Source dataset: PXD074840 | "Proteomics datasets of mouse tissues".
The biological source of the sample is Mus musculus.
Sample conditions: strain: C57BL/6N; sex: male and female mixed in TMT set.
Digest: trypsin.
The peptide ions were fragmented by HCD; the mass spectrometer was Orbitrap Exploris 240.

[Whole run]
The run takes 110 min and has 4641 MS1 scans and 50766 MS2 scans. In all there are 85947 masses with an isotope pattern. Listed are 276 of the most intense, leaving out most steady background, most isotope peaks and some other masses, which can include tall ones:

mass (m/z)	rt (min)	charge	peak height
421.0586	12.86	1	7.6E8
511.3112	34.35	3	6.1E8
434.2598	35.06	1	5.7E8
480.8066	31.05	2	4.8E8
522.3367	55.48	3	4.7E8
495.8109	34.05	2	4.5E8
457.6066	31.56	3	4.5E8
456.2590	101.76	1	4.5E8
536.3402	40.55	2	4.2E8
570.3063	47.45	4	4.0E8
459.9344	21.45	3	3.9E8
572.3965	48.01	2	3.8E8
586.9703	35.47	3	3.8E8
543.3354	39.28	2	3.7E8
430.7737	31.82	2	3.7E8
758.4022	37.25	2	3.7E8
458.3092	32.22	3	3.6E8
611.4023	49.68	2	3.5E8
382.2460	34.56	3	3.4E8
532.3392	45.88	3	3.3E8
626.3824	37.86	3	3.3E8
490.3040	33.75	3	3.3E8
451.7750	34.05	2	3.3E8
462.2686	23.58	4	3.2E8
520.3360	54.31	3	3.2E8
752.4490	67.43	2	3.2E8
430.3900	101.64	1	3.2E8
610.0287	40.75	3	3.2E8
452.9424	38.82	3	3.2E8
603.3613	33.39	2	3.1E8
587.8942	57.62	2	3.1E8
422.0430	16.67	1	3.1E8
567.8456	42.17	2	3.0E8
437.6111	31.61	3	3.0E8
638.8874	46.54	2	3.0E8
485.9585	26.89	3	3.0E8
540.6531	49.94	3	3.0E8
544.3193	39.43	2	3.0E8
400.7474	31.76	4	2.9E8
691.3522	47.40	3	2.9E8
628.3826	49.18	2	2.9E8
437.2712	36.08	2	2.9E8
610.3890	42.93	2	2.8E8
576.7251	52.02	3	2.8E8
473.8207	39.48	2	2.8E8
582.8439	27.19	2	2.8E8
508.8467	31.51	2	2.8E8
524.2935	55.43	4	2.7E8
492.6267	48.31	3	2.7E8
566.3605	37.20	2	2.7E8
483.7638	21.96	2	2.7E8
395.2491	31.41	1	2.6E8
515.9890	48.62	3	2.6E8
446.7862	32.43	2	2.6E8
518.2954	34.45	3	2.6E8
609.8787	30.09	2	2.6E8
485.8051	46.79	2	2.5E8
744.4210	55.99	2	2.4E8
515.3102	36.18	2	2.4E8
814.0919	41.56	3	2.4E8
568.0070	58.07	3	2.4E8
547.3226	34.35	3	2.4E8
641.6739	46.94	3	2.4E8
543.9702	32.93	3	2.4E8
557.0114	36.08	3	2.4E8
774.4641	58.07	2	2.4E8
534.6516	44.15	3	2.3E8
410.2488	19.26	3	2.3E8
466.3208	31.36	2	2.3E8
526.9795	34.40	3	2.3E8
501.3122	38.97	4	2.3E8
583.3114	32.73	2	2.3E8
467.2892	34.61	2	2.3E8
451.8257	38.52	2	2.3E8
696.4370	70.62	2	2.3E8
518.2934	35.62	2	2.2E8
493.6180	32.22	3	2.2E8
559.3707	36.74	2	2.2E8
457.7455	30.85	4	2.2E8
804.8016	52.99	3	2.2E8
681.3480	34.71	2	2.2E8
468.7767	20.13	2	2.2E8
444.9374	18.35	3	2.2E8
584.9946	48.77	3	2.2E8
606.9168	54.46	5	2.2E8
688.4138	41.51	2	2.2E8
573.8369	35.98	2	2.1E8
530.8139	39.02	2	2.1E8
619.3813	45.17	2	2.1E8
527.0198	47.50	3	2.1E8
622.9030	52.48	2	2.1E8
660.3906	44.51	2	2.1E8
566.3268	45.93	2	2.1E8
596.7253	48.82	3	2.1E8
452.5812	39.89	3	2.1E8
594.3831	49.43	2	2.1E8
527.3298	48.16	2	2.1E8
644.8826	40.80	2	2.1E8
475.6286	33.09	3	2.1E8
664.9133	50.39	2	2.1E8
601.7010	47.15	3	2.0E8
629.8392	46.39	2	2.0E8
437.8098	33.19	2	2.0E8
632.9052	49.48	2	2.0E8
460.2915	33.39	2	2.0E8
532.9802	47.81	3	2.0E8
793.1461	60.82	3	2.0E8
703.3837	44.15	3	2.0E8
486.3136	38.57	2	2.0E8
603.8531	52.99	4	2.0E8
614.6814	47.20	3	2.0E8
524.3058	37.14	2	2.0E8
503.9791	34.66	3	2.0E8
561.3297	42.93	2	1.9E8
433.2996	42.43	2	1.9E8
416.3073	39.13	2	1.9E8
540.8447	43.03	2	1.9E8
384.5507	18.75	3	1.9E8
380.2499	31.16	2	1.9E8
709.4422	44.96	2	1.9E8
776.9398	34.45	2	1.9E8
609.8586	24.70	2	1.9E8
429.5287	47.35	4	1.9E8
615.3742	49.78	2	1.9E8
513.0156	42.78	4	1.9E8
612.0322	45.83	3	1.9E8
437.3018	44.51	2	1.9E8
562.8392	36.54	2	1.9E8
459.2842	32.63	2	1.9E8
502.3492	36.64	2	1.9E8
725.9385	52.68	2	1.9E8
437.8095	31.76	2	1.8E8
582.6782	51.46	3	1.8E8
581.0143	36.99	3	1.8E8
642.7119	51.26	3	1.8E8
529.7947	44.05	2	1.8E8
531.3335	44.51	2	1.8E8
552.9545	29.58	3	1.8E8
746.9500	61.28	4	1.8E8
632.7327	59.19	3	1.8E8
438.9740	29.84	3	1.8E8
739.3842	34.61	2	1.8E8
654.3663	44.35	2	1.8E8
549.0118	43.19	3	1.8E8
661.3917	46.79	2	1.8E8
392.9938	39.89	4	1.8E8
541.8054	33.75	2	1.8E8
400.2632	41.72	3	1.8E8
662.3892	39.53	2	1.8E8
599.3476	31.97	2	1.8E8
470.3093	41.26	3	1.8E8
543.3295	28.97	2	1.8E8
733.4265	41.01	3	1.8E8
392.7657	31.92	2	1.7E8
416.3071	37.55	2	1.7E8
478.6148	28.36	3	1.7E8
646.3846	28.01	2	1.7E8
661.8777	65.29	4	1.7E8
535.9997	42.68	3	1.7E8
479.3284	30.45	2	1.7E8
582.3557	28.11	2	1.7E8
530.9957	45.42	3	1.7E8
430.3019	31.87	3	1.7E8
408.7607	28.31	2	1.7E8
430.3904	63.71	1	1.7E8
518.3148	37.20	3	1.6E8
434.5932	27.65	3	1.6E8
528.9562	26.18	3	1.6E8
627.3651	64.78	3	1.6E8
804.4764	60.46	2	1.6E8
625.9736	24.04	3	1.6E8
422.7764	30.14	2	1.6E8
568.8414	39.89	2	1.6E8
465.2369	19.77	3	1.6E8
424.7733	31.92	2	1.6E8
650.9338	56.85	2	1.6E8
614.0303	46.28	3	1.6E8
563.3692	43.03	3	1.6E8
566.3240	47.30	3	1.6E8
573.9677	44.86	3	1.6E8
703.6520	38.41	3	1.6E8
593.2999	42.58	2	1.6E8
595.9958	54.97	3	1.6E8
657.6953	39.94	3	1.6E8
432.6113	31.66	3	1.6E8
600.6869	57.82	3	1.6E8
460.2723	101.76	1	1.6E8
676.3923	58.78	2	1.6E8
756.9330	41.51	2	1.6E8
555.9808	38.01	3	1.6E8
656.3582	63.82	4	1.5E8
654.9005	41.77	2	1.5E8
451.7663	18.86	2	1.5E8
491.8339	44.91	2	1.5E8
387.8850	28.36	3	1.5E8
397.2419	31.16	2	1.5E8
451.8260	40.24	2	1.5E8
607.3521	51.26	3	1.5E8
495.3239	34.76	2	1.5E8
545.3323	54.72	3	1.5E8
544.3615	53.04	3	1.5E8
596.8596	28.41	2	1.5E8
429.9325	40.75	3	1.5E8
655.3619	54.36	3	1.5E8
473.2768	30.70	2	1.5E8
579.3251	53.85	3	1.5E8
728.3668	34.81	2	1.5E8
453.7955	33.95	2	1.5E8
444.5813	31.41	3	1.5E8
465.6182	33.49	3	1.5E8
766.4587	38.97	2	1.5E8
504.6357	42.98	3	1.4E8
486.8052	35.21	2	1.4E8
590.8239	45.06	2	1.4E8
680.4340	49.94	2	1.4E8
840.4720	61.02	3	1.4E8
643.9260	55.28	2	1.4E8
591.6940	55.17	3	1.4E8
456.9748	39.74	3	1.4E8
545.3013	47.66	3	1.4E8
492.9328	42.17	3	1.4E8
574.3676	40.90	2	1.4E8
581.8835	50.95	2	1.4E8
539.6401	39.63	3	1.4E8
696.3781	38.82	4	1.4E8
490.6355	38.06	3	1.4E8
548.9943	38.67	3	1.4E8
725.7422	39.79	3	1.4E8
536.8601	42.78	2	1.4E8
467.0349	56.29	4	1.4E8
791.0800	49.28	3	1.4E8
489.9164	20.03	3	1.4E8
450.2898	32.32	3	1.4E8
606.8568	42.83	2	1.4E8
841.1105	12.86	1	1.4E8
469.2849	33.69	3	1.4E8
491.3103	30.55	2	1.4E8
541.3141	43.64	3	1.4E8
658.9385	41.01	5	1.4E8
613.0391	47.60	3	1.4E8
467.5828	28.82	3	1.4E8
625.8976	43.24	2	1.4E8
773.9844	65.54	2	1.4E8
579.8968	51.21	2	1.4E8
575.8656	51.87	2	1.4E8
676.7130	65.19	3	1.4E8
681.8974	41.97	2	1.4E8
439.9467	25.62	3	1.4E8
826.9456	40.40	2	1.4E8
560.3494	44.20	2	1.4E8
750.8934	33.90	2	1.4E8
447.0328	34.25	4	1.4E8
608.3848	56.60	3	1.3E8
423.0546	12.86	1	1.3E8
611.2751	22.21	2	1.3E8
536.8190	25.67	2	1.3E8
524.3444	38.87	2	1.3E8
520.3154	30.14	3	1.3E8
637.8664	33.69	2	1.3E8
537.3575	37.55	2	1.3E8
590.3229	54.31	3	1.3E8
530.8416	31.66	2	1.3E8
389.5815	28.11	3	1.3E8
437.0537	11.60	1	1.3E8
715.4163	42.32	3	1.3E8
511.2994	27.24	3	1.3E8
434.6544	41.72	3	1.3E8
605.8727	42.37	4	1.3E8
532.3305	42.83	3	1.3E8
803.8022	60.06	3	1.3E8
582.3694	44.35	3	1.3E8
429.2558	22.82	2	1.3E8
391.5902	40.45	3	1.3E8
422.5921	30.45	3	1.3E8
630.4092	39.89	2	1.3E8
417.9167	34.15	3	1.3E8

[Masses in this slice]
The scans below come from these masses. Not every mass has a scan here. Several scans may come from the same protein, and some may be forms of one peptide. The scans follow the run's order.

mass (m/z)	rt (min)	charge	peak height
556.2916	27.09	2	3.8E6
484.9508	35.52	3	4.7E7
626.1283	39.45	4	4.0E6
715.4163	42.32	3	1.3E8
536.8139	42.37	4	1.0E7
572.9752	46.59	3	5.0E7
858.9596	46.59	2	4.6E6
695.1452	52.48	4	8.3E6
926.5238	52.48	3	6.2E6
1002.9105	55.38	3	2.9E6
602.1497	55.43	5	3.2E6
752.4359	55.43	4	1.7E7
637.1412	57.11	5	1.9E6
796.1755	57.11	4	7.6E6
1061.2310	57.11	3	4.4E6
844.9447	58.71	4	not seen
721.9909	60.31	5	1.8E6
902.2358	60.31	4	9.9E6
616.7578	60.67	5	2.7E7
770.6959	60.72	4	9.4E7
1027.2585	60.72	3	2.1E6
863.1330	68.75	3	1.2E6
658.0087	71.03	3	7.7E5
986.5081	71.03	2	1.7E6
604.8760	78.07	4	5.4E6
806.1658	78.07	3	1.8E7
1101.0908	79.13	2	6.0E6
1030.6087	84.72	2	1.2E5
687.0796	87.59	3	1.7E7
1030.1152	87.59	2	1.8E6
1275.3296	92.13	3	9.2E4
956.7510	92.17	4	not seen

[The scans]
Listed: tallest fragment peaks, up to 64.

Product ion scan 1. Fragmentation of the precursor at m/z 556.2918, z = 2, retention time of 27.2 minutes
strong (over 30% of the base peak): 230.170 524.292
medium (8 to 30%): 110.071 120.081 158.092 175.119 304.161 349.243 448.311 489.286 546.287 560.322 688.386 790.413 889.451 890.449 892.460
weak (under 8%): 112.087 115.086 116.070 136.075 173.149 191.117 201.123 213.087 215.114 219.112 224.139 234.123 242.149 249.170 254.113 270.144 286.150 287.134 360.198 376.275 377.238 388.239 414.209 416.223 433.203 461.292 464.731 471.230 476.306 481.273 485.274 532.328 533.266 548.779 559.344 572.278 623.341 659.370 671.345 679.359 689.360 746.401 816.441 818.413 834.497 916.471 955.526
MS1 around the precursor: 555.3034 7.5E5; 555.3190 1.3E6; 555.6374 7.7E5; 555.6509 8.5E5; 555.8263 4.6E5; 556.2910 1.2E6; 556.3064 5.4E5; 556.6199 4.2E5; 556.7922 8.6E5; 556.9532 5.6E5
Assigned peaks: 112.087 = imm. R-NH3 | 120.081 = imm. F | 158.092 = y1-NH3+ | 175.119 = y1+ | 215.114 = y2-NH3+ | 230.170 = whole tag | 349.243 = a1+ | 360.198 = y3+ | 377.238 = b1+ | 448.311 = a2+ | 471.230 = y4-H2O+ | 476.306 = b2+ | 524.292 = prec-CH4SO++ | 559.344 = b3-CH4SO+ | 572.278 = y5-CH4SO+ | 623.341 = b3+ | 671.345 = y6-CH4SO+ | 688.386 = b4-CH4SO+ | 816.441 = b5-CH4SO+
Proposed peptide: [TMT6plex]-FVM[Oxidation]EQGR
How sure: 98%
Source protein: Fructose-1,6-bisphosphatase 1 (Fbp1, Q9QXD6)

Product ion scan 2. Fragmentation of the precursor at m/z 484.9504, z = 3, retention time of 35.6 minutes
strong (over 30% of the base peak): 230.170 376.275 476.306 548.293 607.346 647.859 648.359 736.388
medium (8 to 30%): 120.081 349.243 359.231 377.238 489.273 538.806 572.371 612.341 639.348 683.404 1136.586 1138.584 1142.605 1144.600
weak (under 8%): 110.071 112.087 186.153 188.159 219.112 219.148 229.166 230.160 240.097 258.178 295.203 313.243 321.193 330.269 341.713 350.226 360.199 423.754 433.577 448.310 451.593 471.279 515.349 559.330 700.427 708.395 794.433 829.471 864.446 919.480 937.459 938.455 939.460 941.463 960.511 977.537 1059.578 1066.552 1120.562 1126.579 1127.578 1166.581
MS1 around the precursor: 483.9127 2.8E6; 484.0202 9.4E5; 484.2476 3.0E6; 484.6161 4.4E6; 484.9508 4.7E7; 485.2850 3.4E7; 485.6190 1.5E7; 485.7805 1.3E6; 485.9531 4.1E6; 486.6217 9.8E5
Assigned peaks: 112.087 = imm. R-NH3 | 120.081 = imm. F | 230.170 = whole tag | 258.178 = y2-NH3++ | 295.203 = y3++ | 349.243 = a1+ | 359.231 = y4++ | 376.275 = y1+ | 377.238 = b1+ | 423.754 = y5++ | 448.310 = a2+ | 476.306 = b2+ | 489.273 = y6++ | 515.349 = y2-NH3+ | 538.806 = y7++ | 572.371 = y3-NH3+ | 607.346 = b3+ | 700.427 = y4-NH3+ | 708.395 = a4+ | 736.388 = b4+ | 829.471 = y5-NH3+ | 864.446 = b5+ | 960.511 = y6-NH3+ | 977.537 = y6+
Proposed peptide: [TMT6plex]-FVMEQGRK[TMT6plex]
How sure: 99%
Source protein: Fructose-1,6-bisphosphatase 1 (Fbp1, Q9QXD6)

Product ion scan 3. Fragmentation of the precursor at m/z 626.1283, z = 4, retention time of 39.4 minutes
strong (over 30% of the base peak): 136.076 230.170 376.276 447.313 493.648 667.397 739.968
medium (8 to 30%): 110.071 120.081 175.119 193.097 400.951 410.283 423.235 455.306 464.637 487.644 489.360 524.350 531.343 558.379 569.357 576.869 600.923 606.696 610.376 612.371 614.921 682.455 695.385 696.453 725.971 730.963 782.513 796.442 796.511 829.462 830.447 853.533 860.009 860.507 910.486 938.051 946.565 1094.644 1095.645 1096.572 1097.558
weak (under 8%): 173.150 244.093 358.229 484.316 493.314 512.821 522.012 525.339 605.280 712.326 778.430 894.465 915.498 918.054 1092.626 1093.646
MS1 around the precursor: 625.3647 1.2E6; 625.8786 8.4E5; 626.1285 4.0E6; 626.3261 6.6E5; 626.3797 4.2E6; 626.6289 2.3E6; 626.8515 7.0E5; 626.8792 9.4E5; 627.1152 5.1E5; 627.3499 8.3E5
Assigned peaks: 136.076 = imm. Y | 230.170 = whole tag | 244.093 = internal-NE | 376.276 = y1+ | 410.283 = b5+++ | 447.313 = y2+ | 464.637 = b6+++ | 493.648 = b7+++ | 531.343 = b8+++ | 558.379 = b4++ | 569.357 = b9+++ | 610.376 = y3+ | 612.371 = b10+++ | 614.921 = b5++ | 667.397 = y4+ | 696.453 = b6++ | 730.963 = b7-H2O++ | 739.968 = b7++ | 778.430 = y5-H2O+ | 796.442 = y5+ | 796.511 = b8++ | 853.533 = b9++ | 910.486 = y6+ | 918.054 = b10++ | 938.051 = b11-NH3++ | 946.565 = b11++
Proposed peptide: [TMT6plex]-K[TMT6plex]K[TMT6plex]GNIYSLNEGYAK[TMT6plex]
How sure: 99%
Source protein: Fructose-1,6-bisphosphatase 1 (Fbp1, Q9QXD6)

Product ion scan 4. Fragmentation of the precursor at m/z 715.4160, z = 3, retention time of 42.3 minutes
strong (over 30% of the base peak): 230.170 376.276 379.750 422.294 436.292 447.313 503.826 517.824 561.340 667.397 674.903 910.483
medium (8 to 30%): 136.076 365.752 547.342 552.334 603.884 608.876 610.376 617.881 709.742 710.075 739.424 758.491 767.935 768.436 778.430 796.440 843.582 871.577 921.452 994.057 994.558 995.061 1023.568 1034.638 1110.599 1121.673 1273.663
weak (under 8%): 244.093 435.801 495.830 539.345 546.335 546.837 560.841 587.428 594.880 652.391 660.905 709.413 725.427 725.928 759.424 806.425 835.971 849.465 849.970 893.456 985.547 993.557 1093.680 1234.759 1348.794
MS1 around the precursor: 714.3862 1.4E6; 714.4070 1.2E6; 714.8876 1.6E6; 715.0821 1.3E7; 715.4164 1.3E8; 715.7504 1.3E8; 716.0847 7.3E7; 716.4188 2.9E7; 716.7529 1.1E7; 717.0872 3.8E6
Compared with scan 3, the neutral mass is about 357.26 Da lighter. The peaks in common include scan 3's y1+, y2+, y3+, y4+, y5+ and y6+. Shifted by that mass, divided by the ion's charge: scan 3's b4++ to 379.750 (b3++ here), b5++ to 436.292 (b4++ here), b6++ to 517.824 (b5++ here), b7++ to 561.340 (b6++ here), b8++ to 617.881 (b7++ here).
Assigned peaks: 136.076 = imm. Y | 230.170 = whole tag | 244.093 = internal-NE | 376.276 = y1+ | 379.750 = b3++ | 436.292 = b4++ | 447.313 = y2+ | 517.824 = b5++ | 552.334 = b6-H2O++ | 561.340 = b6++ | 587.428 = b1+ | 608.876 = b7-H2O++ | 610.376 = y3+ | 617.881 = b7++ | 667.397 = y4+ | 674.903 = b8++ | 709.413 = prec-H2O+++ | 709.742 = prec-NH3+++ | 710.075 = prec-NH3+++ M+1 | 739.424 = b9++ | 758.491 = b3+ | 759.424 = b10-NH3++ | 767.935 = b10++ | 768.436 = b10++ M+1 | 778.430 = y5-H2O+ | 796.440 = y5+ | 843.582 = a4+ | 849.465 = b11++ | 849.970 = b11++ M+1 | 871.577 = b4+ | 893.456 = y6-NH3+ | 910.483 = y6+ | 1023.568 = y7+ | 1034.638 = b5+ | 1093.680 = a6+ | 1110.599 = y8+ | 1121.673 = b6+ | 1234.759 = b7+ | 1273.663 = y9+ | 1348.794 = b8+
Proposed peptide: [TMT6plex]-K[TMT6plex]GNIYSLNEGYAK[TMT6plex]
How sure: 99%
Source protein: Fructose-1,6-bisphosphatase 1 (Fbp1, Q9QXD6)

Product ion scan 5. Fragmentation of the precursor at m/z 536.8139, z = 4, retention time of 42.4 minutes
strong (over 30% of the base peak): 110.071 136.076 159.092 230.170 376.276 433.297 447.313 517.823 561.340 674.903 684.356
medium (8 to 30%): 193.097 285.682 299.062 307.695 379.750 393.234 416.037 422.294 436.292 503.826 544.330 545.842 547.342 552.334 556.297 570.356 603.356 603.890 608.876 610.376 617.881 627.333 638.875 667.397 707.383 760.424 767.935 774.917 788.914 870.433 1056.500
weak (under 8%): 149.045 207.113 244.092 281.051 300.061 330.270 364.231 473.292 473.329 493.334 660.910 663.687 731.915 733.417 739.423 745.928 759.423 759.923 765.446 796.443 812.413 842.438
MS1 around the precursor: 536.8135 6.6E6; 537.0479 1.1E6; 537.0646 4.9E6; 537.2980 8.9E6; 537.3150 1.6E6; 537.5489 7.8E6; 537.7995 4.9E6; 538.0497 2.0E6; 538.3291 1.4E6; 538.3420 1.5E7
Same neutral mass as scan 4, at another charge and at about the same time. The peaks in common include scan 4's b8++, b9++, b10++, y1+, y2+, y3+, y4+ and y5+.
Assigned peaks: 136.076 = imm. Y | 230.170 = whole tag | 244.092 = internal-NE | 376.276 = y1+ | 379.750 = b3++ | 436.292 = b4++ | 447.313 = y2+ | 517.823 = b5++ | 552.334 = b6-H2O++ | 561.340 = b6++ | 608.876 = b7-H2O++ | 610.376 = y3+ | 617.881 = b7++ | 667.397 = y4+ | 674.903 = b8++ | 739.423 = b9++ | 759.423 = b10-NH3++ | 759.923 = b10-NH3++ M+1 | 760.424 = b10-NH3++ M+2 | 767.935 = b10++ | 796.443 = y5+
Proposed peptide: [TMT6plex]-K[TMT6plex]GNIYSLNEGYAK[TMT6plex]
How sure: 99%
Source protein: Fructose-1,6-bisphosphatase 1 (Fbp1, Q9QXD6)
Another precursor seems to contribute: [TMT6plex]-YYAGWADK[TMT6plex]YHGK[TMT6plex] (4+), giving 433.297 = y2+ | 556.297 = b2+ | 570.356 = y3+ | 627.333 = b3+ | 684.356 = b4+ | 733.417 = y4+ | 870.433 = b5+ | 1056.500 = b7+

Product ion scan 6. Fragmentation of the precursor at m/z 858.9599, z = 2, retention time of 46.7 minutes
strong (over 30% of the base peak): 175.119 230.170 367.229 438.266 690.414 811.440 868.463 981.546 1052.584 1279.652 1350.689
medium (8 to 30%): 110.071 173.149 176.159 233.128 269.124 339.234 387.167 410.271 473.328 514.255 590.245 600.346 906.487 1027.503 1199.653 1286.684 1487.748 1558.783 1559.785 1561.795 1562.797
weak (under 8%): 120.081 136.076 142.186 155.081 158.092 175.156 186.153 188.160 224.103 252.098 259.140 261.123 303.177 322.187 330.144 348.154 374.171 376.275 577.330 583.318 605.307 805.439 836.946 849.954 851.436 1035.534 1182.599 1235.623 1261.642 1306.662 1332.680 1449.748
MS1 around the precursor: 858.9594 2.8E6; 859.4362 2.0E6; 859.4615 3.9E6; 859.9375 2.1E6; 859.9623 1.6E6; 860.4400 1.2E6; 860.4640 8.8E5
Assigned peaks: 110.071 = imm. H | 120.081 = imm. F | 158.092 = y1-NH3+ | 175.119 = y1+ | 230.170 = whole tag | 259.140 = y2-NH3+ | 339.234 = a1+ | 367.229 = b1+ | 374.171 = internal-PFE | 410.271 = a2+ | 438.266 = b2+ | 514.255 = b7++ | 577.330 = y5+ | 590.245 = internal-PFETD | 605.307 = b9-H2O++ | 690.414 = y6+ | 805.439 = y7+ | 849.954 = prec-H2O++ | 906.487 = y8+ | 1027.503 = b7+ | 1035.534 = y9+ | 1182.599 = y10+ | 1261.642 = y11-H2O+ | 1279.652 = y11+ | 1332.680 = y12-H2O+ | 1350.689 = y12+
Proposed peptide: [TMT6plex]-HAPFETDISTLTR
How sure: 99%
Source protein: Fructose-1,6-bisphosphatase 1 (Fbp1, Q9QXD6)

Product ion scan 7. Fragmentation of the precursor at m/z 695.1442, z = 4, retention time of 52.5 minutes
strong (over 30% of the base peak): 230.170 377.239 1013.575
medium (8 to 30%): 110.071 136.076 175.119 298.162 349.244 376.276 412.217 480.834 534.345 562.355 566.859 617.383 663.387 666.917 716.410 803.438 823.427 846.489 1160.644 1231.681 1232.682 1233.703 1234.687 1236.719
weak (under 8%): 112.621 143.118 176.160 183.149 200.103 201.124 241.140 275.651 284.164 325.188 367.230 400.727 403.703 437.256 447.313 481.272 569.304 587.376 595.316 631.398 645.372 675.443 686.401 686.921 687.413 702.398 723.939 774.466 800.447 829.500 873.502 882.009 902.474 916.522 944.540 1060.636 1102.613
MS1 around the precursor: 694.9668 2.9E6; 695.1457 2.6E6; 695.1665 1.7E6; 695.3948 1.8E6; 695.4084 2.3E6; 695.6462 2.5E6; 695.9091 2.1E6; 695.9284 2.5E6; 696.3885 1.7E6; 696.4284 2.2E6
Assigned peaks: 136.076 = imm. Y | 200.103 = b2+ | 230.170 = whole tag | 376.276 = y1+ | 480.834 = y4++ | 566.859 = y6++ | 569.304 = b6+ | 617.383 = y7++ | 645.372 = y21++++ | 666.917 = y8++ | 723.939 = y9++ | 774.466 = y10++ | 846.489 = y12++ | 873.502 = y13-NH3++ | 882.009 = y13++ | 902.474 = b9+ | 1160.644 = y18-NH3++
Proposed peptide: QAGIAQLYGIAGSTNVTGDQVK[TMT6plex]K[TMT6plex]
How sure: 98%
Source protein: Fructose-1,6-bisphosphatase 1 (Fbp1, Q9QXD6)

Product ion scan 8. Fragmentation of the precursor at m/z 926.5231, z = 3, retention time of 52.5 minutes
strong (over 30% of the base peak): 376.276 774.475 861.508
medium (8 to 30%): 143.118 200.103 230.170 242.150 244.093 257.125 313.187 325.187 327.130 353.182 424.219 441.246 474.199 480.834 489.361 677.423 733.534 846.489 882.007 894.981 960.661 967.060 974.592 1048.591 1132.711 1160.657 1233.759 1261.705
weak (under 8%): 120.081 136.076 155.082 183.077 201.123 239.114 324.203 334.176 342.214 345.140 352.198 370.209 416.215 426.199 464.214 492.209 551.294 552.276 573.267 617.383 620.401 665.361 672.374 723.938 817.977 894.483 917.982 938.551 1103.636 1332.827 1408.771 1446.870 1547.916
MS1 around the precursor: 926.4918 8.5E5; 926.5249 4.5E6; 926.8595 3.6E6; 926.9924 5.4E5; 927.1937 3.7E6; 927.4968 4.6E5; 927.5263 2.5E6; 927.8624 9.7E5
The same neutral mass as scan 7, in a different charge state and at about the same time. Shared peaks include that scan's b2+, y1+, y4++, y7++, y9++, y12++ and y13++.
Assigned peaks: 136.076 = imm. Y | 183.077 = b2-NH3+ | 200.103 = b2+ | 201.123 = internal-VT | 230.170 = whole tag | 239.114 = b3-H2O+ | 242.150 = internal-QL | 244.093 = internal-DQ | 257.125 = b3+ | 313.187 = internal-IAQ | 334.176 = internal-LYG | 342.214 = a4+ | 352.198 = b4-H2O+ | 353.182 = b4-NH3+ | 370.209 = b4+ | 376.276 = y1+ | 416.215 = internal-TNVT | 424.219 = b5-NH3+ | 441.246 = b5+ | 480.834 = y4++ | 551.294 = b6-H2O+ | 552.276 = b6-NH3+ | 617.383 = y7++ | 665.361 = b7-NH3+ | 723.938 = y9++ | 733.534 = y2+ | 817.977 = y11++ | 846.489 = y12++ | 882.007 = y13++ | 938.551 = y14++ | 960.661 = y4+ | 967.060 = y15++ | 1048.591 = y16++ | 1132.711 = y6+ | 1160.657 = y18-NH3++ | 1233.759 = y7+ | 1332.827 = y8+ | 1446.870 = y9+ | 1547.916 = y10+
Proposed peptide: QAGIAQLYGIAGSTNVTGDQVK[TMT6plex]K[TMT6plex]
How sure: 99%
Source protein: Fructose-1,6-bisphosphatase 1 (Fbp1, Q9QXD6)

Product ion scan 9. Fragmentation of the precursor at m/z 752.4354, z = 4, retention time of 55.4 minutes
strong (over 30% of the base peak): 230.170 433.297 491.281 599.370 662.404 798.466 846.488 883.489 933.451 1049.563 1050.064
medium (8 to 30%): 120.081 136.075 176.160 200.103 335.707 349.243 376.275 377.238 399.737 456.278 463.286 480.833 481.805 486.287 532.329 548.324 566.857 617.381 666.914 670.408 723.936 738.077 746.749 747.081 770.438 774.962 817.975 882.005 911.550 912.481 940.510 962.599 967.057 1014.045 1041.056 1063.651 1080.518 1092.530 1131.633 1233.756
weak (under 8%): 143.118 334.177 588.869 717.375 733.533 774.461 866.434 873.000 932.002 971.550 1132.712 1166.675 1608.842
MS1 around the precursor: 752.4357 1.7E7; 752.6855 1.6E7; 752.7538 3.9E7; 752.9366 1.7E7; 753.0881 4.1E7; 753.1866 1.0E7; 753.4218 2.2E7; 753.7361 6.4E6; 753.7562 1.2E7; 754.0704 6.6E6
Against scan 7, this peptide measures about 229.16 Da heavier. Recurring here: scan 7's y4++, y6++, y7++, y8++, y9++, y10++, y12++ and y13++. Shifted by that mass: scan 7's b6+ to 798.466, b9+ to 1131.633.
Assigned peaks: 136.075 = imm. Y | 230.170 = whole tag | 334.177 = internal-LYG | 376.275 = y1+ | 480.833 = y4++ | 486.287 = b3+ | 566.857 = y6++ | 599.370 = b4+ | 617.381 = y7++ | 666.914 = y8++ | 670.408 = b5+ | 723.936 = y9++ | 733.533 = y2+ | 774.461 = y10++ | 774.962 = y10++ M+1 | 798.466 = b6+ | 817.975 = y11++ | 846.488 = y12++ | 873.000 = y13-H2O++ | 882.005 = y13++ | 911.550 = b7+ | 967.057 = y15++ | 1131.633 = b9+ | 1132.712 = y6+ | 1233.756 = y7+
Proposed peptide: [TMT6plex]-QAGIAQLYGIAGSTNVTGDQVK[TMT6plex]K[TMT6plex]
How sure: 99%
Source protein: Fructose-1,6-bisphosphatase 1 (Fbp1, Q9QXD6)

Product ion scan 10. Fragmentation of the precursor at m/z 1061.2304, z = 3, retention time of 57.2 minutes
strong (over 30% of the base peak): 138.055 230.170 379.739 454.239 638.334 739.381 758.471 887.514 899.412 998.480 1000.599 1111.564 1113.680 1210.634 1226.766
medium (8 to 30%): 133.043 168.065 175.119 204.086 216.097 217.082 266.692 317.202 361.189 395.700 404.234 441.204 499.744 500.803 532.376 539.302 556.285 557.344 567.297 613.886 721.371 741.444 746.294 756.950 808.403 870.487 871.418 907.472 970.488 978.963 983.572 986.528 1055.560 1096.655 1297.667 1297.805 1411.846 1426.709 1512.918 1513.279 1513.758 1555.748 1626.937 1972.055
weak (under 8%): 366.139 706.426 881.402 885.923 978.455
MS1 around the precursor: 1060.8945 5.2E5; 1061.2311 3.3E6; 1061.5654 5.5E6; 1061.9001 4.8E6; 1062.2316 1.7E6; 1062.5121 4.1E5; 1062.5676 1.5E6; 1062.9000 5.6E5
Assigned peaks: 133.043 = imm. C(cam) | 175.119 = y1+ | 216.097 = internal-NT | 217.082 = internal-SE | 230.170 = whole tag | 266.692 = y2++ | 317.202 = b1+ | 379.739 = y4++ | 404.234 = b2+ | 500.803 = y6++ | 532.376 = y2+ | 539.302 = a3+ | 557.344 = y7++ | 567.297 = b3+ | 613.886 = y8++ | 638.334 = b4+ | 706.426 = y10++ | 721.371 = b5-H2O+ | 739.381 = b5+ | 741.444 = y4-NH3+ | 756.950 = y11++ | 758.471 = y4+ | 870.487 = y5-NH3+ | 871.418 = a6+ | 881.402 = b6-H2O+ | 887.514 = y5+ | 899.412 = b6+ | 970.488 = a7+ | 983.572 = y6-NH3+ | 986.528 = y15++ | 998.480 = b7+ | 1000.599 = y6+ | 1055.560 = prec-NH3+++ | 1096.655 = y7-NH3+ | 1111.564 = b8+ | 1113.680 = y7+ | 1210.634 = b9+ | 1226.766 = y8+ | 1297.667 = b10+ | 1297.805 = y9+ | 1411.846 = y10+ | 1426.709 = b11+ | 1555.748 = b12+ | 1626.937 = y12+ | 1972.055 = y15+
Proposed peptide: [TMT6plex]-SSYATC[Carbamidomethyl]VLVSEENTNAIIIEPEK[TMT6plex]R
How sure: 99%
Source protein: Fructose-1,6-bisphosphatase 1 (Fbp1, Q9QXD6)

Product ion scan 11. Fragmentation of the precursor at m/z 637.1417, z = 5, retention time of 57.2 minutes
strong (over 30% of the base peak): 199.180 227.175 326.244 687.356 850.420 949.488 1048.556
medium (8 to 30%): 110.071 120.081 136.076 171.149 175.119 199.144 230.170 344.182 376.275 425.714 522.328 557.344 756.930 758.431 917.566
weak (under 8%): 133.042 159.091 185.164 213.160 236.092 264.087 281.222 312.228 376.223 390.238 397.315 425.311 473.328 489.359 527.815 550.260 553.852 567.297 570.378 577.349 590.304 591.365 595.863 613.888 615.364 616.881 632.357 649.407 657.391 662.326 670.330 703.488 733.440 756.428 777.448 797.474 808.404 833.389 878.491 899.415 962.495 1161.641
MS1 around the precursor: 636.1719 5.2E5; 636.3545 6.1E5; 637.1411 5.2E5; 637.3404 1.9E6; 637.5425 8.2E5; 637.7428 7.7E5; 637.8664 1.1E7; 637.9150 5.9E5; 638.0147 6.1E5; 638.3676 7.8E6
The same neutral mass as scan 10, in a different charge state and at about the same time. Shared peaks include that scan's b3+, b6+, y1+, y7++ and y8++.
Assigned peaks: 133.042 = imm. C(cam) | 136.076 = imm. Y | 175.119 = y1+ | 230.170 = whole tag | 557.344 = y7++ | 567.297 = b3+ | 613.888 = y8++ | 649.407 = y9++ | 878.491 = y13++ | 899.415 = b6+
Proposed peptide: [TMT6plex]-SSYATC[Carbamidomethyl]VLVSEENTNAIIIEPEK[TMT6plex]R
How sure: 90%
Source protein: Fructose-1,6-bisphosphatase 1 (Fbp1, Q9QXD6)

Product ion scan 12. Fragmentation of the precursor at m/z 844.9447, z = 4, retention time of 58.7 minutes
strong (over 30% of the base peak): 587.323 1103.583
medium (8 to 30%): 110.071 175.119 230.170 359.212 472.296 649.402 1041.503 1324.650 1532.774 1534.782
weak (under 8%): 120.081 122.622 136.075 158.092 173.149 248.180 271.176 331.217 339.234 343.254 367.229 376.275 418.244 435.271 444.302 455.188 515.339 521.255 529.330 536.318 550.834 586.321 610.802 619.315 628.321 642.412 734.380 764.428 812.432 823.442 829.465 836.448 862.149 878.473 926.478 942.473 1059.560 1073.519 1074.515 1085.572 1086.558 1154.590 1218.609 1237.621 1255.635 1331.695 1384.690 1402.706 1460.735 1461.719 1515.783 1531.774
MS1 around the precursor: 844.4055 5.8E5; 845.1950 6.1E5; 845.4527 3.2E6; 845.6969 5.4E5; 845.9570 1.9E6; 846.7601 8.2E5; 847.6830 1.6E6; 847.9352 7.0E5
Assigned peaks: 120.081 = imm. F | 136.075 = imm. Y | 158.092 = y1-NH3+ | 175.119 = y1+ | 230.170 = whole tag | 529.330 = b3+ | 642.412 = b4+ | 1085.572 = y9-H2O+ | 1086.558 = y9-NH3+ | 1103.583 = y9+ | 1218.609 = y10+
Proposed peptide: [TMT6plex]-KGNIYSLNEGYAK[TMT6plex]DFDPAINEYLQR
How sure: 55%
Source protein: Fructose-1,6-bisphosphatase 1 (Fbp1, Q9QXD6), if the peptide is right

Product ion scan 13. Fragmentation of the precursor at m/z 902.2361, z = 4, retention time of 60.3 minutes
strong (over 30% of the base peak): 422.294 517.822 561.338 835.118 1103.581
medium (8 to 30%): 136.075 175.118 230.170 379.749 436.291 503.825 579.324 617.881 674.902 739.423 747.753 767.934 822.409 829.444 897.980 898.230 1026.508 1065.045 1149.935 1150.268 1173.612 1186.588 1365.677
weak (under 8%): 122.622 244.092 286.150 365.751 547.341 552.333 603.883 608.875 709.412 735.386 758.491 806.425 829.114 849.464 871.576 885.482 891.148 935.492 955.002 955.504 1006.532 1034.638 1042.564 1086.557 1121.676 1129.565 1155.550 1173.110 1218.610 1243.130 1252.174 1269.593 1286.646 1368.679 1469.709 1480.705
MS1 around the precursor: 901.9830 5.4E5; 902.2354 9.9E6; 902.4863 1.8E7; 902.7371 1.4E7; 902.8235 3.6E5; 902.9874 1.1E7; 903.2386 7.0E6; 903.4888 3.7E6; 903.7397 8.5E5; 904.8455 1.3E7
Against scan 5, this peptide measures about 1461.69 Da heavier. Recurring here: scan 5's b3++, b4++, b5++, b6++, b7++, b8++, b9++ and b10++.
Assigned peaks: 136.075 = imm. Y | 175.118 = y1+ | 230.170 = whole tag | 244.092 = internal-NE | 286.150 = y2-NH3+ | 379.749 = b3++ | 436.291 = b4++ | 517.822 = b5++ | 552.333 = b6-H2O++ | 561.338 = b6++ | 579.324 = y4+ | 608.875 = b7-H2O++ | 617.881 = b7++ | 674.902 = b8++ | 709.412 = b13+++ | 735.386 = internal-K[TMT6plex]DFD | 739.423 = b9++ | 747.753 = b14+++ | 758.491 = b3+ | 767.934 = b10++ | 822.409 = y6+ | 835.118 = b16+++ | 849.464 = b11++ | 871.576 = b4+ | 891.148 = b18+++ | 897.980 = prec-NH3++++ | 898.230 = prec-NH3++++ M+1 | 935.492 = y7+ | 955.002 = y14++ | 955.504 = y14++ M+1 | 1006.532 = y8+ | 1034.638 = b5+ | 1065.045 = y16++ | 1086.557 = y9-NH3+ | 1103.581 = y9+ | 1121.676 = b6+ | 1129.565 = y17++ | 1186.588 = y18++ | 1218.610 = y10+ | 1243.130 = y19++ | 1252.174 = b16++ | 1286.646 = y20++ | 1365.677 = y11+ | 1480.705 = y12+
Proposed peptide: [TMT6plex]-K[TMT6plex]GNIYSLNEGYAK[TMT6plex]DFDPAINEYLQR
How sure: 99%
Source protein: Fructose-1,6-bisphosphatase 1 (Fbp1, Q9QXD6)

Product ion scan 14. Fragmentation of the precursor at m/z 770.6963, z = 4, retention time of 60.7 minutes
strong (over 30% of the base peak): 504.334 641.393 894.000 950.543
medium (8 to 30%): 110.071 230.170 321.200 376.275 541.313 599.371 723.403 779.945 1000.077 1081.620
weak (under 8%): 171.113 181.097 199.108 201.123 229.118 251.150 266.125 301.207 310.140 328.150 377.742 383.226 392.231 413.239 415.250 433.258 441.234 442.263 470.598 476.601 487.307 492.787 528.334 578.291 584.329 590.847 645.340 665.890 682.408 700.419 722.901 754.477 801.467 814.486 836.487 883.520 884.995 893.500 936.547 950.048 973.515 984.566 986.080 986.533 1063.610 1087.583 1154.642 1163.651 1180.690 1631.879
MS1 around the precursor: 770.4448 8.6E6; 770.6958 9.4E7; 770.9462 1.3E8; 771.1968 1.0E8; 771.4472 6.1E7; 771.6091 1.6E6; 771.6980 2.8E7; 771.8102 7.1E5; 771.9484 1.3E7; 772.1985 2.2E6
Assigned peaks: 110.071 = imm. H | 171.113 = internal-GL | 181.097 = internal-PT-H2O | 199.108 = internal-PT | 201.123 = internal-DI-CO | 229.118 = internal-DI | 230.170 = whole tag | 251.150 = internal-IH | 266.125 = internal-HQ | 301.207 = b1+ | 310.140 = internal-PTE-H2O | 321.200 = y3++ | 328.150 = internal-PTE | 376.275 = y1+ | 377.742 = y4++ | 415.250 = b3+ | 433.258 = y5-H2O++ | 441.234 = internal-PTEI | 442.263 = y5++ | 487.307 = y2-NH3+ | 492.787 = y6++ | 504.334 = y2+ | 528.334 = b4+ | 541.313 = y7++ | 578.291 = internal-PTEIH | 590.847 = y8++ | 599.371 = b5+ | 641.393 = y3+ | 645.340 = internal-GDK[TMT6plex]D | 665.890 = b10++ | 682.408 = b6-H2O+ | 700.419 = b6+ | 723.403 = b11++ | 754.477 = y4+ | 779.945 = b12++ | 801.467 = b7+ | 836.487 = b13++ | 883.520 = y5+ | 884.995 = b14-H2O++ | 894.000 = b14++ | 950.543 = b15++ | 973.515 = b9+ | 984.566 = y6+ | 1000.077 = b16++ | 1063.610 = y7-H2O+ | 1081.620 = y7+ | 1154.642 = b19-H2O++ | 1163.651 = b19++ | 1180.690 = y8+
Proposed peptide: [TMT6plex]-AGGLATTGDK[TMT6plex]DILDIVPTEIHQK[TMT6plex]
How sure: 99%
Source protein: Fructose-1,6-bisphosphatase 1 (Fbp1, Q9QXD6)

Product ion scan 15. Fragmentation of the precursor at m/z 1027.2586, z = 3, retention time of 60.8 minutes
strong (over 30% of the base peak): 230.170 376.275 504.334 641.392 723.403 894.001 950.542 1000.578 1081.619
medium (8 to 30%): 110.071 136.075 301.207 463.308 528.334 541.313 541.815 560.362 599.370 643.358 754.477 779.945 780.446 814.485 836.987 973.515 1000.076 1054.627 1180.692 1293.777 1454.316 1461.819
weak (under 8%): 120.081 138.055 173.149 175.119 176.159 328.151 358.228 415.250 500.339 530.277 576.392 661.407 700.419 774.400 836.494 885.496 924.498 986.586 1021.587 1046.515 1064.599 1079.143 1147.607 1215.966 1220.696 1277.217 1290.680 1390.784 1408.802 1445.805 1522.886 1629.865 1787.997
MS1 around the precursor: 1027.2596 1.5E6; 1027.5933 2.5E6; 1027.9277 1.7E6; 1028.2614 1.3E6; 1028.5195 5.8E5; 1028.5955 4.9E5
Same neutral mass as scan 14, at another charge and at about the same time. The peaks in common include scan 14's b16++, y1+, y2+, y3+, y4+, y7+, y7++ and y8+.
Assigned peaks: 110.071 = imm. H | 230.170 = whole tag | 301.207 = b1+ | 328.151 = internal-PTE | 358.228 = b2+ | 376.275 = y1+ | 415.250 = b3+ | 500.339 = a4+ | 504.334 = y2+ | 528.334 = b4+ | 541.313 = y7++ | 541.815 = y7++ M+1 | 599.370 = b5+ | 641.392 = y3+ | 700.419 = b6+ | 723.403 = b11++ | 754.477 = y4+ | 779.945 = b12++ | 780.446 = b12++ M+1 | 836.494 = b13++ | 894.001 = b14++ | 950.542 = b15++ | 973.515 = b9+ | 1000.076 = b16++ | 1000.578 = b16++ M+1 | 1021.587 = prec-NH3+++ | 1064.599 = y7-NH3+ | 1081.619 = y7+ | 1180.692 = y8+ | 1293.777 = y9+ | 1390.784 = y10-H2O+ | 1408.802 = y10+ | 1445.805 = b11+
Proposed peptide: [TMT6plex]-AGGLATTGDK[TMT6plex]DILDIVPTEIHQK[TMT6plex]
How sure: 99%
Source protein: Fructose-1,6-bisphosphatase 1 (Fbp1, Q9QXD6)

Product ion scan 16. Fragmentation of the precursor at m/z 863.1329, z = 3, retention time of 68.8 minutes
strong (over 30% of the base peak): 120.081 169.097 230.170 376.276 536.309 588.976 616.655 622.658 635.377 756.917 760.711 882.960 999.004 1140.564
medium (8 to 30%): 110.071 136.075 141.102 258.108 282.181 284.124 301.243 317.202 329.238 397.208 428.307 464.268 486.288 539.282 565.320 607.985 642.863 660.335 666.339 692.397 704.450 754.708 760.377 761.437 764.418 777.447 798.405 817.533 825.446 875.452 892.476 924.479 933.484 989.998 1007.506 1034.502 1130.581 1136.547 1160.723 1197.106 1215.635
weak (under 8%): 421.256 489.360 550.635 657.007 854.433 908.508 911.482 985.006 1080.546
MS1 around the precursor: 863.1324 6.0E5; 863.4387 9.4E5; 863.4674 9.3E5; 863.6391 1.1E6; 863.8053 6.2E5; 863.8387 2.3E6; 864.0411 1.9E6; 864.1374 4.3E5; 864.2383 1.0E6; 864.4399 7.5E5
Assigned peaks: 120.081 = imm. F | 136.075 = imm. Y | 230.170 = whole tag | 301.243 = a1+ | 329.238 = b1+ | 376.276 = y1+ | 428.307 = b2+ | 777.447 = y10++ | 1034.502 = b8+ | 1080.546 = y16++
Proposed peptide: [TMT6plex]-VVMGSSEDVQEFLEIYRK[TMT6plex]
How sure: 50%
Source protein: Fructose-1,6-bisphosphatase 1 (Fbp1, Q9QXD6), if the peptide is right

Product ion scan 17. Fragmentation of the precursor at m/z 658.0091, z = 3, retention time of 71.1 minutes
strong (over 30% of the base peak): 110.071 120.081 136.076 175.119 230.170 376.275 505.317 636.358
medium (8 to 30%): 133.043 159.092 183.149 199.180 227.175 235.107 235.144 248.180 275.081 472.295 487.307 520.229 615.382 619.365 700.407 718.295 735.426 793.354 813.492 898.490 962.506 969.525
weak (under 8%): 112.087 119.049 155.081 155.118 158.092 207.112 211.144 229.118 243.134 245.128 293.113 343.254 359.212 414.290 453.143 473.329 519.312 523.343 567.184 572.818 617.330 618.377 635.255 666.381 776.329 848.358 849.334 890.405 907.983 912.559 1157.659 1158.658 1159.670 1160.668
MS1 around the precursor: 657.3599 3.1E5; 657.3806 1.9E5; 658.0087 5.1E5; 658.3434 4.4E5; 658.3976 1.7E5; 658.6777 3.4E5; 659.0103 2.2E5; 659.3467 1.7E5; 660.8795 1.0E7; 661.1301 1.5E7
Assigned peaks: 133.043 = imm. C(cam) | 136.076 = imm. Y | 183.149 = internal-PI-CO | 199.180 = a2+ | 207.112 = internal-AY-CO | 211.144 = internal-PI | 227.175 = b2+ | 230.170 = whole tag | 235.107 = internal-AY | 275.081 = internal-C[Carbamidomethyl]N | 293.113 = internal-YE | 359.212 = y4-H2O++ | 376.275 = y1+ | 453.143 = internal-YEC[Carbamidomethyl] | 487.307 = y2-H2O+ | 505.317 = y2+ | 567.184 = internal-YEC[Carbamidomethyl]N | 636.358 = y3+ | 735.426 = y4+ | 776.329 = b6-NH3+ | 793.354 = b6+ | 890.405 = b7+ | 898.490 = y5+ | 969.525 = y6+
Proposed peptide: LLYEC[Carbamidomethyl]NPIAYVMEK[TMT6plex]
How sure: 99%
Source protein: Fructose-1,6-bisphosphatase 1 (Fbp1, Q9QXD6)

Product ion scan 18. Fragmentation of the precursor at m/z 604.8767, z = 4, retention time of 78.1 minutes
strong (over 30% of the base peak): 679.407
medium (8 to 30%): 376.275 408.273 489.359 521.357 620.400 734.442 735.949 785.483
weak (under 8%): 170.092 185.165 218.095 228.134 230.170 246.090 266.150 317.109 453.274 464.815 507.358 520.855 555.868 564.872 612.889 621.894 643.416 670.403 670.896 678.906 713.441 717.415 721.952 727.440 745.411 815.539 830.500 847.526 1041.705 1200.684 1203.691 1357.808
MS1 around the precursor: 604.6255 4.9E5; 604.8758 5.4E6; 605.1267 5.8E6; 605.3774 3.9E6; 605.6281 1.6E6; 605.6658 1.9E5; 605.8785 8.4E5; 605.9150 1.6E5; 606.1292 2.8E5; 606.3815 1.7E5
Assigned peaks: 218.095 = internal-NM-CO | 228.134 = internal-IN | 230.170 = whole tag | 246.090 = internal-NM | 317.109 = internal-SND | 376.275 = y1+ | 408.273 = b3++ | 464.815 = b4++ | 489.359 = y2+ | 521.357 = b5++ | 555.868 = b6-H2O++ | 564.872 = b6++ | 612.889 = b7-H2O++ | 620.400 = y3+ | 621.894 = b7++ | 670.403 = b8-H2O++ | 670.896 = b8-NH3++ | 679.407 = b8++ | 717.415 = y4-NH3+ | 727.440 = b9-NH3++ | 734.442 = y4+ | 735.949 = b9++ | 785.483 = b10++ | 815.539 = b3+ | 830.500 = y5-NH3+ | 847.526 = y5+ | 1041.705 = b5+ | 1357.808 = b8+
Proposed peptide: [TMT6plex]-K[TMT6plex]LDILSNDLVINMLK[TMT6plex]
How sure: 99%
Source protein: Fructose-1,6-bisphosphatase 1 (Fbp1, Q9QXD6)

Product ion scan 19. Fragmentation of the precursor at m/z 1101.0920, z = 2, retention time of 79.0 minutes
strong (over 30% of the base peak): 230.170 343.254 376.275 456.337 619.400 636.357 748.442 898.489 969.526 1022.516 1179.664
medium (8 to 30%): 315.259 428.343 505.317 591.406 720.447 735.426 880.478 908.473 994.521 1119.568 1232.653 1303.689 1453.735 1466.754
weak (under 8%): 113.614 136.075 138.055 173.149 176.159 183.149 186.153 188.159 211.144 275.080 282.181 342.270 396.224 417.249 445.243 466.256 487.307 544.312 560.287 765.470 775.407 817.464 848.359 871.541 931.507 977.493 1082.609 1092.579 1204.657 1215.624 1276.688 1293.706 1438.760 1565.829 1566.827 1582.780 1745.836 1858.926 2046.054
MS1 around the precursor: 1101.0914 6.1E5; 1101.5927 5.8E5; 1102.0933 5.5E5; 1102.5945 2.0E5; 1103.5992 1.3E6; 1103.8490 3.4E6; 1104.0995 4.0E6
Relative to scan 17, this peptide measures about 229.16 Da heavier. Recurring here: that scan's y1+, y2+, y3+, y4+, y5+ and y6+. Shifted by that mass: scan 17's b2+ to 456.337, b6+ to 1022.516, b7+ to 1119.568.
Assigned peaks: 136.075 = imm. Y | 183.149 = internal-PI-CO | 211.144 = internal-PI | 230.170 = whole tag | 275.080 = internal-C[Carbamidomethyl]N | 282.181 = internal-PIA | 315.259 = a1+ | 343.254 = b1+ | 376.275 = y1+ | 396.224 = internal-NPIA | 428.343 = a2+ | 445.243 = internal-PIAY | 456.337 = b2+ | 487.307 = y2-H2O+ | 505.317 = y2+ | 544.312 = internal-PIAYV | 591.406 = a3+ | 619.400 = b3+ | 636.357 = y3+ | 720.447 = a4+ | 735.426 = y4+ | 748.442 = b4+ | 880.478 = y5-H2O+ | 898.489 = y5+ | 908.473 = b5+ | 969.526 = y6+ | 994.521 = a6+ | 1022.516 = b6+ | 1082.609 = y7+ | 1092.579 = prec-NH3++ | 1119.568 = b7+ | 1179.664 = y8+ | 1204.657 = a8+ | 1215.624 = b8-NH3+ | 1232.653 = b8+ | 1276.688 = y9-NH3+ | 1293.706 = y9+ | 1303.689 = b9+ | 1438.760 = a10+ | 1453.735 = y10+ | 1466.754 = b10+ | 1565.829 = b11+ | 1566.827 = b11+ M+1 | 1582.780 = y11+ | 1745.836 = y12+ | 1858.926 = y13+
Proposed peptide: [TMT6plex]-LLYEC[Carbamidomethyl]NPIAYVMEK[TMT6plex]
How sure: 99%
Source protein: Fructose-1,6-bisphosphatase 1 (Fbp1, Q9QXD6)

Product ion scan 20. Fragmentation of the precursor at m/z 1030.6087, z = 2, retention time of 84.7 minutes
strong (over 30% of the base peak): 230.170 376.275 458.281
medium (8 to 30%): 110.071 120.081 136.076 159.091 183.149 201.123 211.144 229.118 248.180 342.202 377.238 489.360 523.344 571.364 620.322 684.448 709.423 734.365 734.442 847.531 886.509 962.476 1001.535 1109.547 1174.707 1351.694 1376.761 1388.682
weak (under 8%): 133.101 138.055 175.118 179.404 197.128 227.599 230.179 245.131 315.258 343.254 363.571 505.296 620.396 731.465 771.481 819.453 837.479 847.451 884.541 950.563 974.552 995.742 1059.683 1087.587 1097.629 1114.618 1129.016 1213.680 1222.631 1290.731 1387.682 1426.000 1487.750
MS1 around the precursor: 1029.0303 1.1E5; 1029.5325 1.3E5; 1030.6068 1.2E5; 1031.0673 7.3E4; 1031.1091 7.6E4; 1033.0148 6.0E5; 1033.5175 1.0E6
Compared with scan 18, this peptide measures about 356.27 Da lighter. The peaks in common include that scan's y1+, y2+, y3+, y4+ and y5+. Shifted by that mass: scan 18's b8+ to 1001.535 (b7+ here).
Assigned peaks: 230.170 = whole tag | 315.258 = a1+ | 342.202 = internal-DIL | 343.254 = b1+ | 376.275 = y1+ | 458.281 = b2+ | 489.360 = y2+ | 571.364 = b3+ | 620.396 = y3+ | 684.448 = b4+ | 734.442 = y4+ | 771.481 = b5+ | 847.531 = y5+ | 886.509 = b6+ | 1001.535 = b7+ | 1059.683 = y7+ | 1114.618 = b8+ | 1174.707 = y8+ | 1213.680 = b9+ | 1376.761 = y10+
Proposed peptide: [TMT6plex]-LDILSN[Deamidated]DLVINMLK[TMT6plex]
How sure: 99%
Source protein: Fructose-1,6-bisphosphatase 1 (Fbp1, Q9QXD6)

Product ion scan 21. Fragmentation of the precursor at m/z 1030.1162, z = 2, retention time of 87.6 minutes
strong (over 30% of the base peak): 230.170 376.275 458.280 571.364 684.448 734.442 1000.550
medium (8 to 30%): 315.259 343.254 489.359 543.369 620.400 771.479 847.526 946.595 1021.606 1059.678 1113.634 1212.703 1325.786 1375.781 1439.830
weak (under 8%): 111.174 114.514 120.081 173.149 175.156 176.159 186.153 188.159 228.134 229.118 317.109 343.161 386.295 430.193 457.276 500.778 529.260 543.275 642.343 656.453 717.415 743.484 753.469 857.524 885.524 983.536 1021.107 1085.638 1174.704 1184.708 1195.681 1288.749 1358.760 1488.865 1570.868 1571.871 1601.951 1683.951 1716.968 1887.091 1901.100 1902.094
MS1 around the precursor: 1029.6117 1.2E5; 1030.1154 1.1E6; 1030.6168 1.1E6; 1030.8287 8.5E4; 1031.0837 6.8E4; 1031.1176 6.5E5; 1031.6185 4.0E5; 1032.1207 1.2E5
Against scan 20, this peptide measures about 0.99 Da lighter. Recurring here: scan 20's b5+, y1+, y2+, y3+, y4+, y5+, y7+ and y8+. Moved by the same mass: that scan's b6+ to 885.524, b7+ to 1000.550, b8+ to 1113.634, b9+ to 1212.703, y10+ to 1375.781.
Assigned peaks: 228.134 = internal-IN | 229.118 = internal-DI | 230.170 = whole tag | 315.259 = a1+ | 317.109 = internal-SND | 343.161 = internal-NDL | 343.254 = b1+ | 376.275 = y1+ | 430.193 = internal-LSND | 458.280 = b2+ | 489.359 = y2+ | 543.369 = a3+ | 571.364 = b3+ | 620.400 = y3+ | 656.453 = a4+ | 684.448 = b4+ | 717.415 = y4-NH3+ | 734.442 = y4+ | 743.484 = a5+ | 753.469 = b5-H2O+ | 771.479 = b5+ | 847.526 = y5+ | 857.524 = a6+ | 885.524 = b6+ | 946.595 = y6+ | 1000.550 = b7+ | 1021.107 = prec-H2O++ | 1021.606 = prec-NH3++ | 1059.678 = y7+ | 1085.638 = a8+ | 1113.634 = b8+ | 1174.704 = y8+ | 1184.708 = a9+ | 1195.681 = b9-NH3+ | 1212.703 = b9+ | 1288.749 = y9+ | 1325.786 = b10+ | 1358.760 = y10-NH3+ | 1375.781 = y10+ | 1439.830 = b11+ | 1488.865 = y11+ | 1570.868 = b12+ | 1571.871 = b12+ M+1 | 1601.951 = y12+ | 1683.951 = b13+ | 1716.968 = y13+
Proposed peptide: [TMT6plex]-LDILSNDLVINMLK[TMT6plex]
How sure: 99%
Source protein: Fructose-1,6-bisphosphatase 1 (Fbp1, Q9QXD6)

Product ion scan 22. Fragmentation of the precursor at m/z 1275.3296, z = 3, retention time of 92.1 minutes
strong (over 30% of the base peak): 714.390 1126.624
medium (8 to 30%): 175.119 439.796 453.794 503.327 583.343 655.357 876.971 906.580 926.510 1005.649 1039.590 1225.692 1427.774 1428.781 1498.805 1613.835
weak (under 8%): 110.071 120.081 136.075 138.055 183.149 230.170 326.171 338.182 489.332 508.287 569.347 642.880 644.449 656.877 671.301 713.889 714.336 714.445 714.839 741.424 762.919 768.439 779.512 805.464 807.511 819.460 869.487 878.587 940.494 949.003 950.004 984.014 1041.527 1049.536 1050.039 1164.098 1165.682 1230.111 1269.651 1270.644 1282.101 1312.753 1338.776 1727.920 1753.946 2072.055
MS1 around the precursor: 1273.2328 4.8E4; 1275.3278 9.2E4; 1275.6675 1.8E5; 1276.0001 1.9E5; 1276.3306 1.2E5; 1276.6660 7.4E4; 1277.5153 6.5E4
Assigned peaks: 120.081 = imm. F | 136.075 = imm. Y | 175.119 = y1+ | 230.170 = whole tag | 326.171 = internal-DPL | 338.182 = y2+ | 453.794 = b4++ | 503.327 = b5++ | 508.287 = y4+ | 583.343 = b6++ | 644.449 = b2+ | 655.357 = y5+ | 656.877 = b7++ | 714.390 = b8++ | 762.919 = b9++ | 768.439 = y6+ | 779.512 = a3+ | 807.511 = b3+ | 819.460 = b10++ | 869.487 = y7+ | 876.971 = b11++ | 878.587 = a4+ | 906.580 = b4+ | 926.510 = y8+ | 940.494 = b13-NH3++ | 949.003 = b13++ | 1005.649 = b5+ | 1039.590 = y9+ | 1049.536 = b15++ | 1050.039 = b15++ M+1 | 1126.624 = y10+ | 1165.682 = b6+ | 1225.692 = y11+ | 1269.651 = prec-NH3+++ | 1312.753 = b7+ | 1338.776 = y12+ | 1427.774 = b8+ | 1428.781 = b8+ M+1 | 1498.805 = y13+ | 1613.835 = y14+ | 2072.055 = y19+
Proposed peptide: [TMT6plex]-GK[TMT6plex]YVVC[Carbamidomethyl]FDPLDGSSNIDC[Carbamidomethyl]LVSIGTIFGIYR
How sure: 99%
Source protein: Fructose-1,6-bisphosphatase 1 (Fbp1, Q9QXD6)

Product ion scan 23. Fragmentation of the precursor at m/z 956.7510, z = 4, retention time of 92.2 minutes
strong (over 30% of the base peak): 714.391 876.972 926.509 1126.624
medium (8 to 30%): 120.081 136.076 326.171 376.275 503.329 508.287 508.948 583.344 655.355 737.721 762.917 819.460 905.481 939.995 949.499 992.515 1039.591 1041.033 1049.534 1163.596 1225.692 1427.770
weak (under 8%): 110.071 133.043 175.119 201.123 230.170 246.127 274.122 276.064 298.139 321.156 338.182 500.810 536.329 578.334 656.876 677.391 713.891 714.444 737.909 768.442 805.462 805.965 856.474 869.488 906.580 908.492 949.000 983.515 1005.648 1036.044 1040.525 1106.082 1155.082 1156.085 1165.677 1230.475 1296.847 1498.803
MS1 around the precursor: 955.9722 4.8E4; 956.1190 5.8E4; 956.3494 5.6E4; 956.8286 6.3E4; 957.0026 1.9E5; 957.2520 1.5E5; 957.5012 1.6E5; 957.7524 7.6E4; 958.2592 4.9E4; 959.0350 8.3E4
The same neutral mass as scan 22, at another charge and at about the same time. Shared peaks include scan 22's y5+, y6+, y7+, y8+, y9+, y10+, y11+ and y13+.
Assigned peaks: 120.081 = imm. F | 133.043 = imm. C(cam) | 136.076 = imm. Y | 175.119 = y1+ | 201.123 = internal-SI | 230.170 = whole tag | 246.127 = internal-C[Carbamidomethyl]L-CO | 274.122 = internal-C[Carbamidomethyl]L | 276.064 = internal-DC[Carbamidomethyl] | 321.156 = y2-NH3+ | 326.171 = internal-DPL | 338.182 = y2+ | 503.329 = b5++ | 508.287 = y4+ | 583.344 = b6++ | 655.355 = y5+ | 656.876 = b7++ | 714.391 = b8++ | 762.917 = b9++ | 768.442 = y6+ | 819.460 = b10++ | 869.488 = y7+ | 876.972 = b11++ | 905.481 = b12++ | 906.580 = b4+ | 908.492 = y8-H2O+ | 926.509 = y8+ | 939.995 = b13-H2O++ | 949.000 = b13++ | 949.499 = b13++ M+1 | 983.515 = b14-H2O++ | 992.515 = b14++ | 1005.648 = b5+ | 1039.591 = y9+ | 1040.525 = b15-H2O++ | 1041.033 = b15-NH3++ | 1049.534 = b15++ | 1106.082 = b16++ | 1126.624 = y10+ | 1155.082 = b17-NH3++ | 1163.596 = b17++ | 1165.677 = b6+ | 1225.692 = y11+ | 1427.770 = b8+ | 1498.803 = y13+
Proposed peptide: [TMT6plex]-GK[TMT6plex]YVVC[Carbamidomethyl]FDPLDGSSNIDC[Carbamidomethyl]LVSIGTIFGIYR
How sure: 99%
Source protein: Fructose-1,6-bisphosphatase 1 (Fbp1, Q9QXD6)

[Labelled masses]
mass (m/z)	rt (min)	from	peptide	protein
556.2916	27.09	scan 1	[TMT6plex]-FVM[Oxidation]EQGR	Fbp1
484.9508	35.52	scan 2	[TMT6plex]-FVMEQGRK[TMT6plex]	Fbp1
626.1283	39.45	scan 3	[TMT6plex]-K[TMT6plex]K[TMT6plex]GNIYSLNEGYAK[TMT6plex]	Fbp1
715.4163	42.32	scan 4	[TMT6plex]-K[TMT6plex]GNIYSLNEGYAK[TMT6plex]	Fbp1
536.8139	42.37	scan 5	[TMT6plex]-K[TMT6plex]GNIYSLNEGYAK[TMT6plex]	Fbp1
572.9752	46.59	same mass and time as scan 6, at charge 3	[TMT6plex]-HAPFETDISTLTR	Fbp1
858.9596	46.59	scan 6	[TMT6plex]-HAPFETDISTLTR	Fbp1
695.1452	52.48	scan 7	QAGIAQLYGIAGSTNVTGDQVK[TMT6plex]K[TMT6plex]	Fbp1
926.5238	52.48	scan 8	QAGIAQLYGIAGSTNVTGDQVK[TMT6plex]K[TMT6plex]	Fbp1
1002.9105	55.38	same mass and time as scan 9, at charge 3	[TMT6plex]-QAGIAQLYGIAGSTNVTGDQVK[TMT6plex]K[TMT6plex]	Fbp1
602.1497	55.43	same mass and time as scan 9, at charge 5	[TMT6plex]-QAGIAQLYGIAGSTNVTGDQVK[TMT6plex]K[TMT6plex]	Fbp1
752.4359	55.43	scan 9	[TMT6plex]-QAGIAQLYGIAGSTNVTGDQVK[TMT6plex]K[TMT6plex]	Fbp1
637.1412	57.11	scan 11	[TMT6plex]-SSYATC[Carbamidomethyl]VLVSEENTNAIIIEPEK[TMT6plex]R	Fbp1
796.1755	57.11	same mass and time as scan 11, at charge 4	[TMT6plex]-SSYATC[Carbamidomethyl]VLVSEENTNAIIIEPEK[TMT6plex]R	Fbp1
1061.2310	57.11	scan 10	[TMT6plex]-SSYATC[Carbamidomethyl]VLVSEENTNAIIIEPEK[TMT6plex]R	Fbp1
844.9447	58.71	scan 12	[TMT6plex]-KGNIYSLNEGYAK[TMT6plex]DFDPAINEYLQR (uncertain)	Fbp1, if the peptide is right
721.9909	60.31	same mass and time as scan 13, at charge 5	[TMT6plex]-K[TMT6plex]GNIYSLNEGYAK[TMT6plex]DFDPAINEYLQR	Fbp1
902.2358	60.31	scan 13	[TMT6plex]-K[TMT6plex]GNIYSLNEGYAK[TMT6plex]DFDPAINEYLQR	Fbp1
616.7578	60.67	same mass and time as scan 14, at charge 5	[TMT6plex]-AGGLATTGDK[TMT6plex]DILDIVPTEIHQK[TMT6plex]	Fbp1
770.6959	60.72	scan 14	[TMT6plex]-AGGLATTGDK[TMT6plex]DILDIVPTEIHQK[TMT6plex]	Fbp1
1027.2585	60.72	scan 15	[TMT6plex]-AGGLATTGDK[TMT6plex]DILDIVPTEIHQK[TMT6plex]	Fbp1
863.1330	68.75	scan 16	[TMT6plex]-VVMGSSEDVQEFLEIYRK[TMT6plex] (uncertain)	Fbp1, if the peptide is right
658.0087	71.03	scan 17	LLYEC[Carbamidomethyl]NPIAYVMEK[TMT6plex]	Fbp1
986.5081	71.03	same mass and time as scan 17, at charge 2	LLYEC[Carbamidomethyl]NPIAYVMEK[TMT6plex]	Fbp1
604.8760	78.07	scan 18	[TMT6plex]-K[TMT6plex]LDILSNDLVINMLK[TMT6plex]	Fbp1
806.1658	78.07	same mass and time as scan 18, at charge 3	[TMT6plex]-K[TMT6plex]LDILSNDLVINMLK[TMT6plex]	Fbp1
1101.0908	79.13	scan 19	[TMT6plex]-LLYEC[Carbamidomethyl]NPIAYVMEK[TMT6plex]	Fbp1
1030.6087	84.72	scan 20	[TMT6plex]-LDILSN[Deamidated]DLVINMLK[TMT6plex]	Fbp1
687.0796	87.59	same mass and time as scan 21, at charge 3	[TMT6plex]-LDILSNDLVINMLK[TMT6plex]	Fbp1
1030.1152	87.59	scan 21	[TMT6plex]-LDILSNDLVINMLK[TMT6plex]	Fbp1
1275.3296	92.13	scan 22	[TMT6plex]-GK[TMT6plex]YVVC[Carbamidomethyl]FDPLDGSSNIDC[Carbamidomethyl]LVSIGTIFGIYR	Fbp1
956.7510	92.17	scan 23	[TMT6plex]-GK[TMT6plex]YVVC[Carbamidomethyl]FDPLDGSSNIDC[Carbamidomethyl]LVSIGTIFGIYR	Fbp1

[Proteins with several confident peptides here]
- Scans 1, 2, 3, 4, 5, 6, 7, 8, 9, 10, 11, 13, 14, 15, 17, 18, 19, 20, 21, 22 and 23: 13 peptides of Fructose-1,6-bisphosphatase 1 (Fbp1, Q9QXD6). These scans cover residues 4-24, 51-141, 205-230 and 278-314 of its 338 residues. Scans 12 and 16 may belong here too.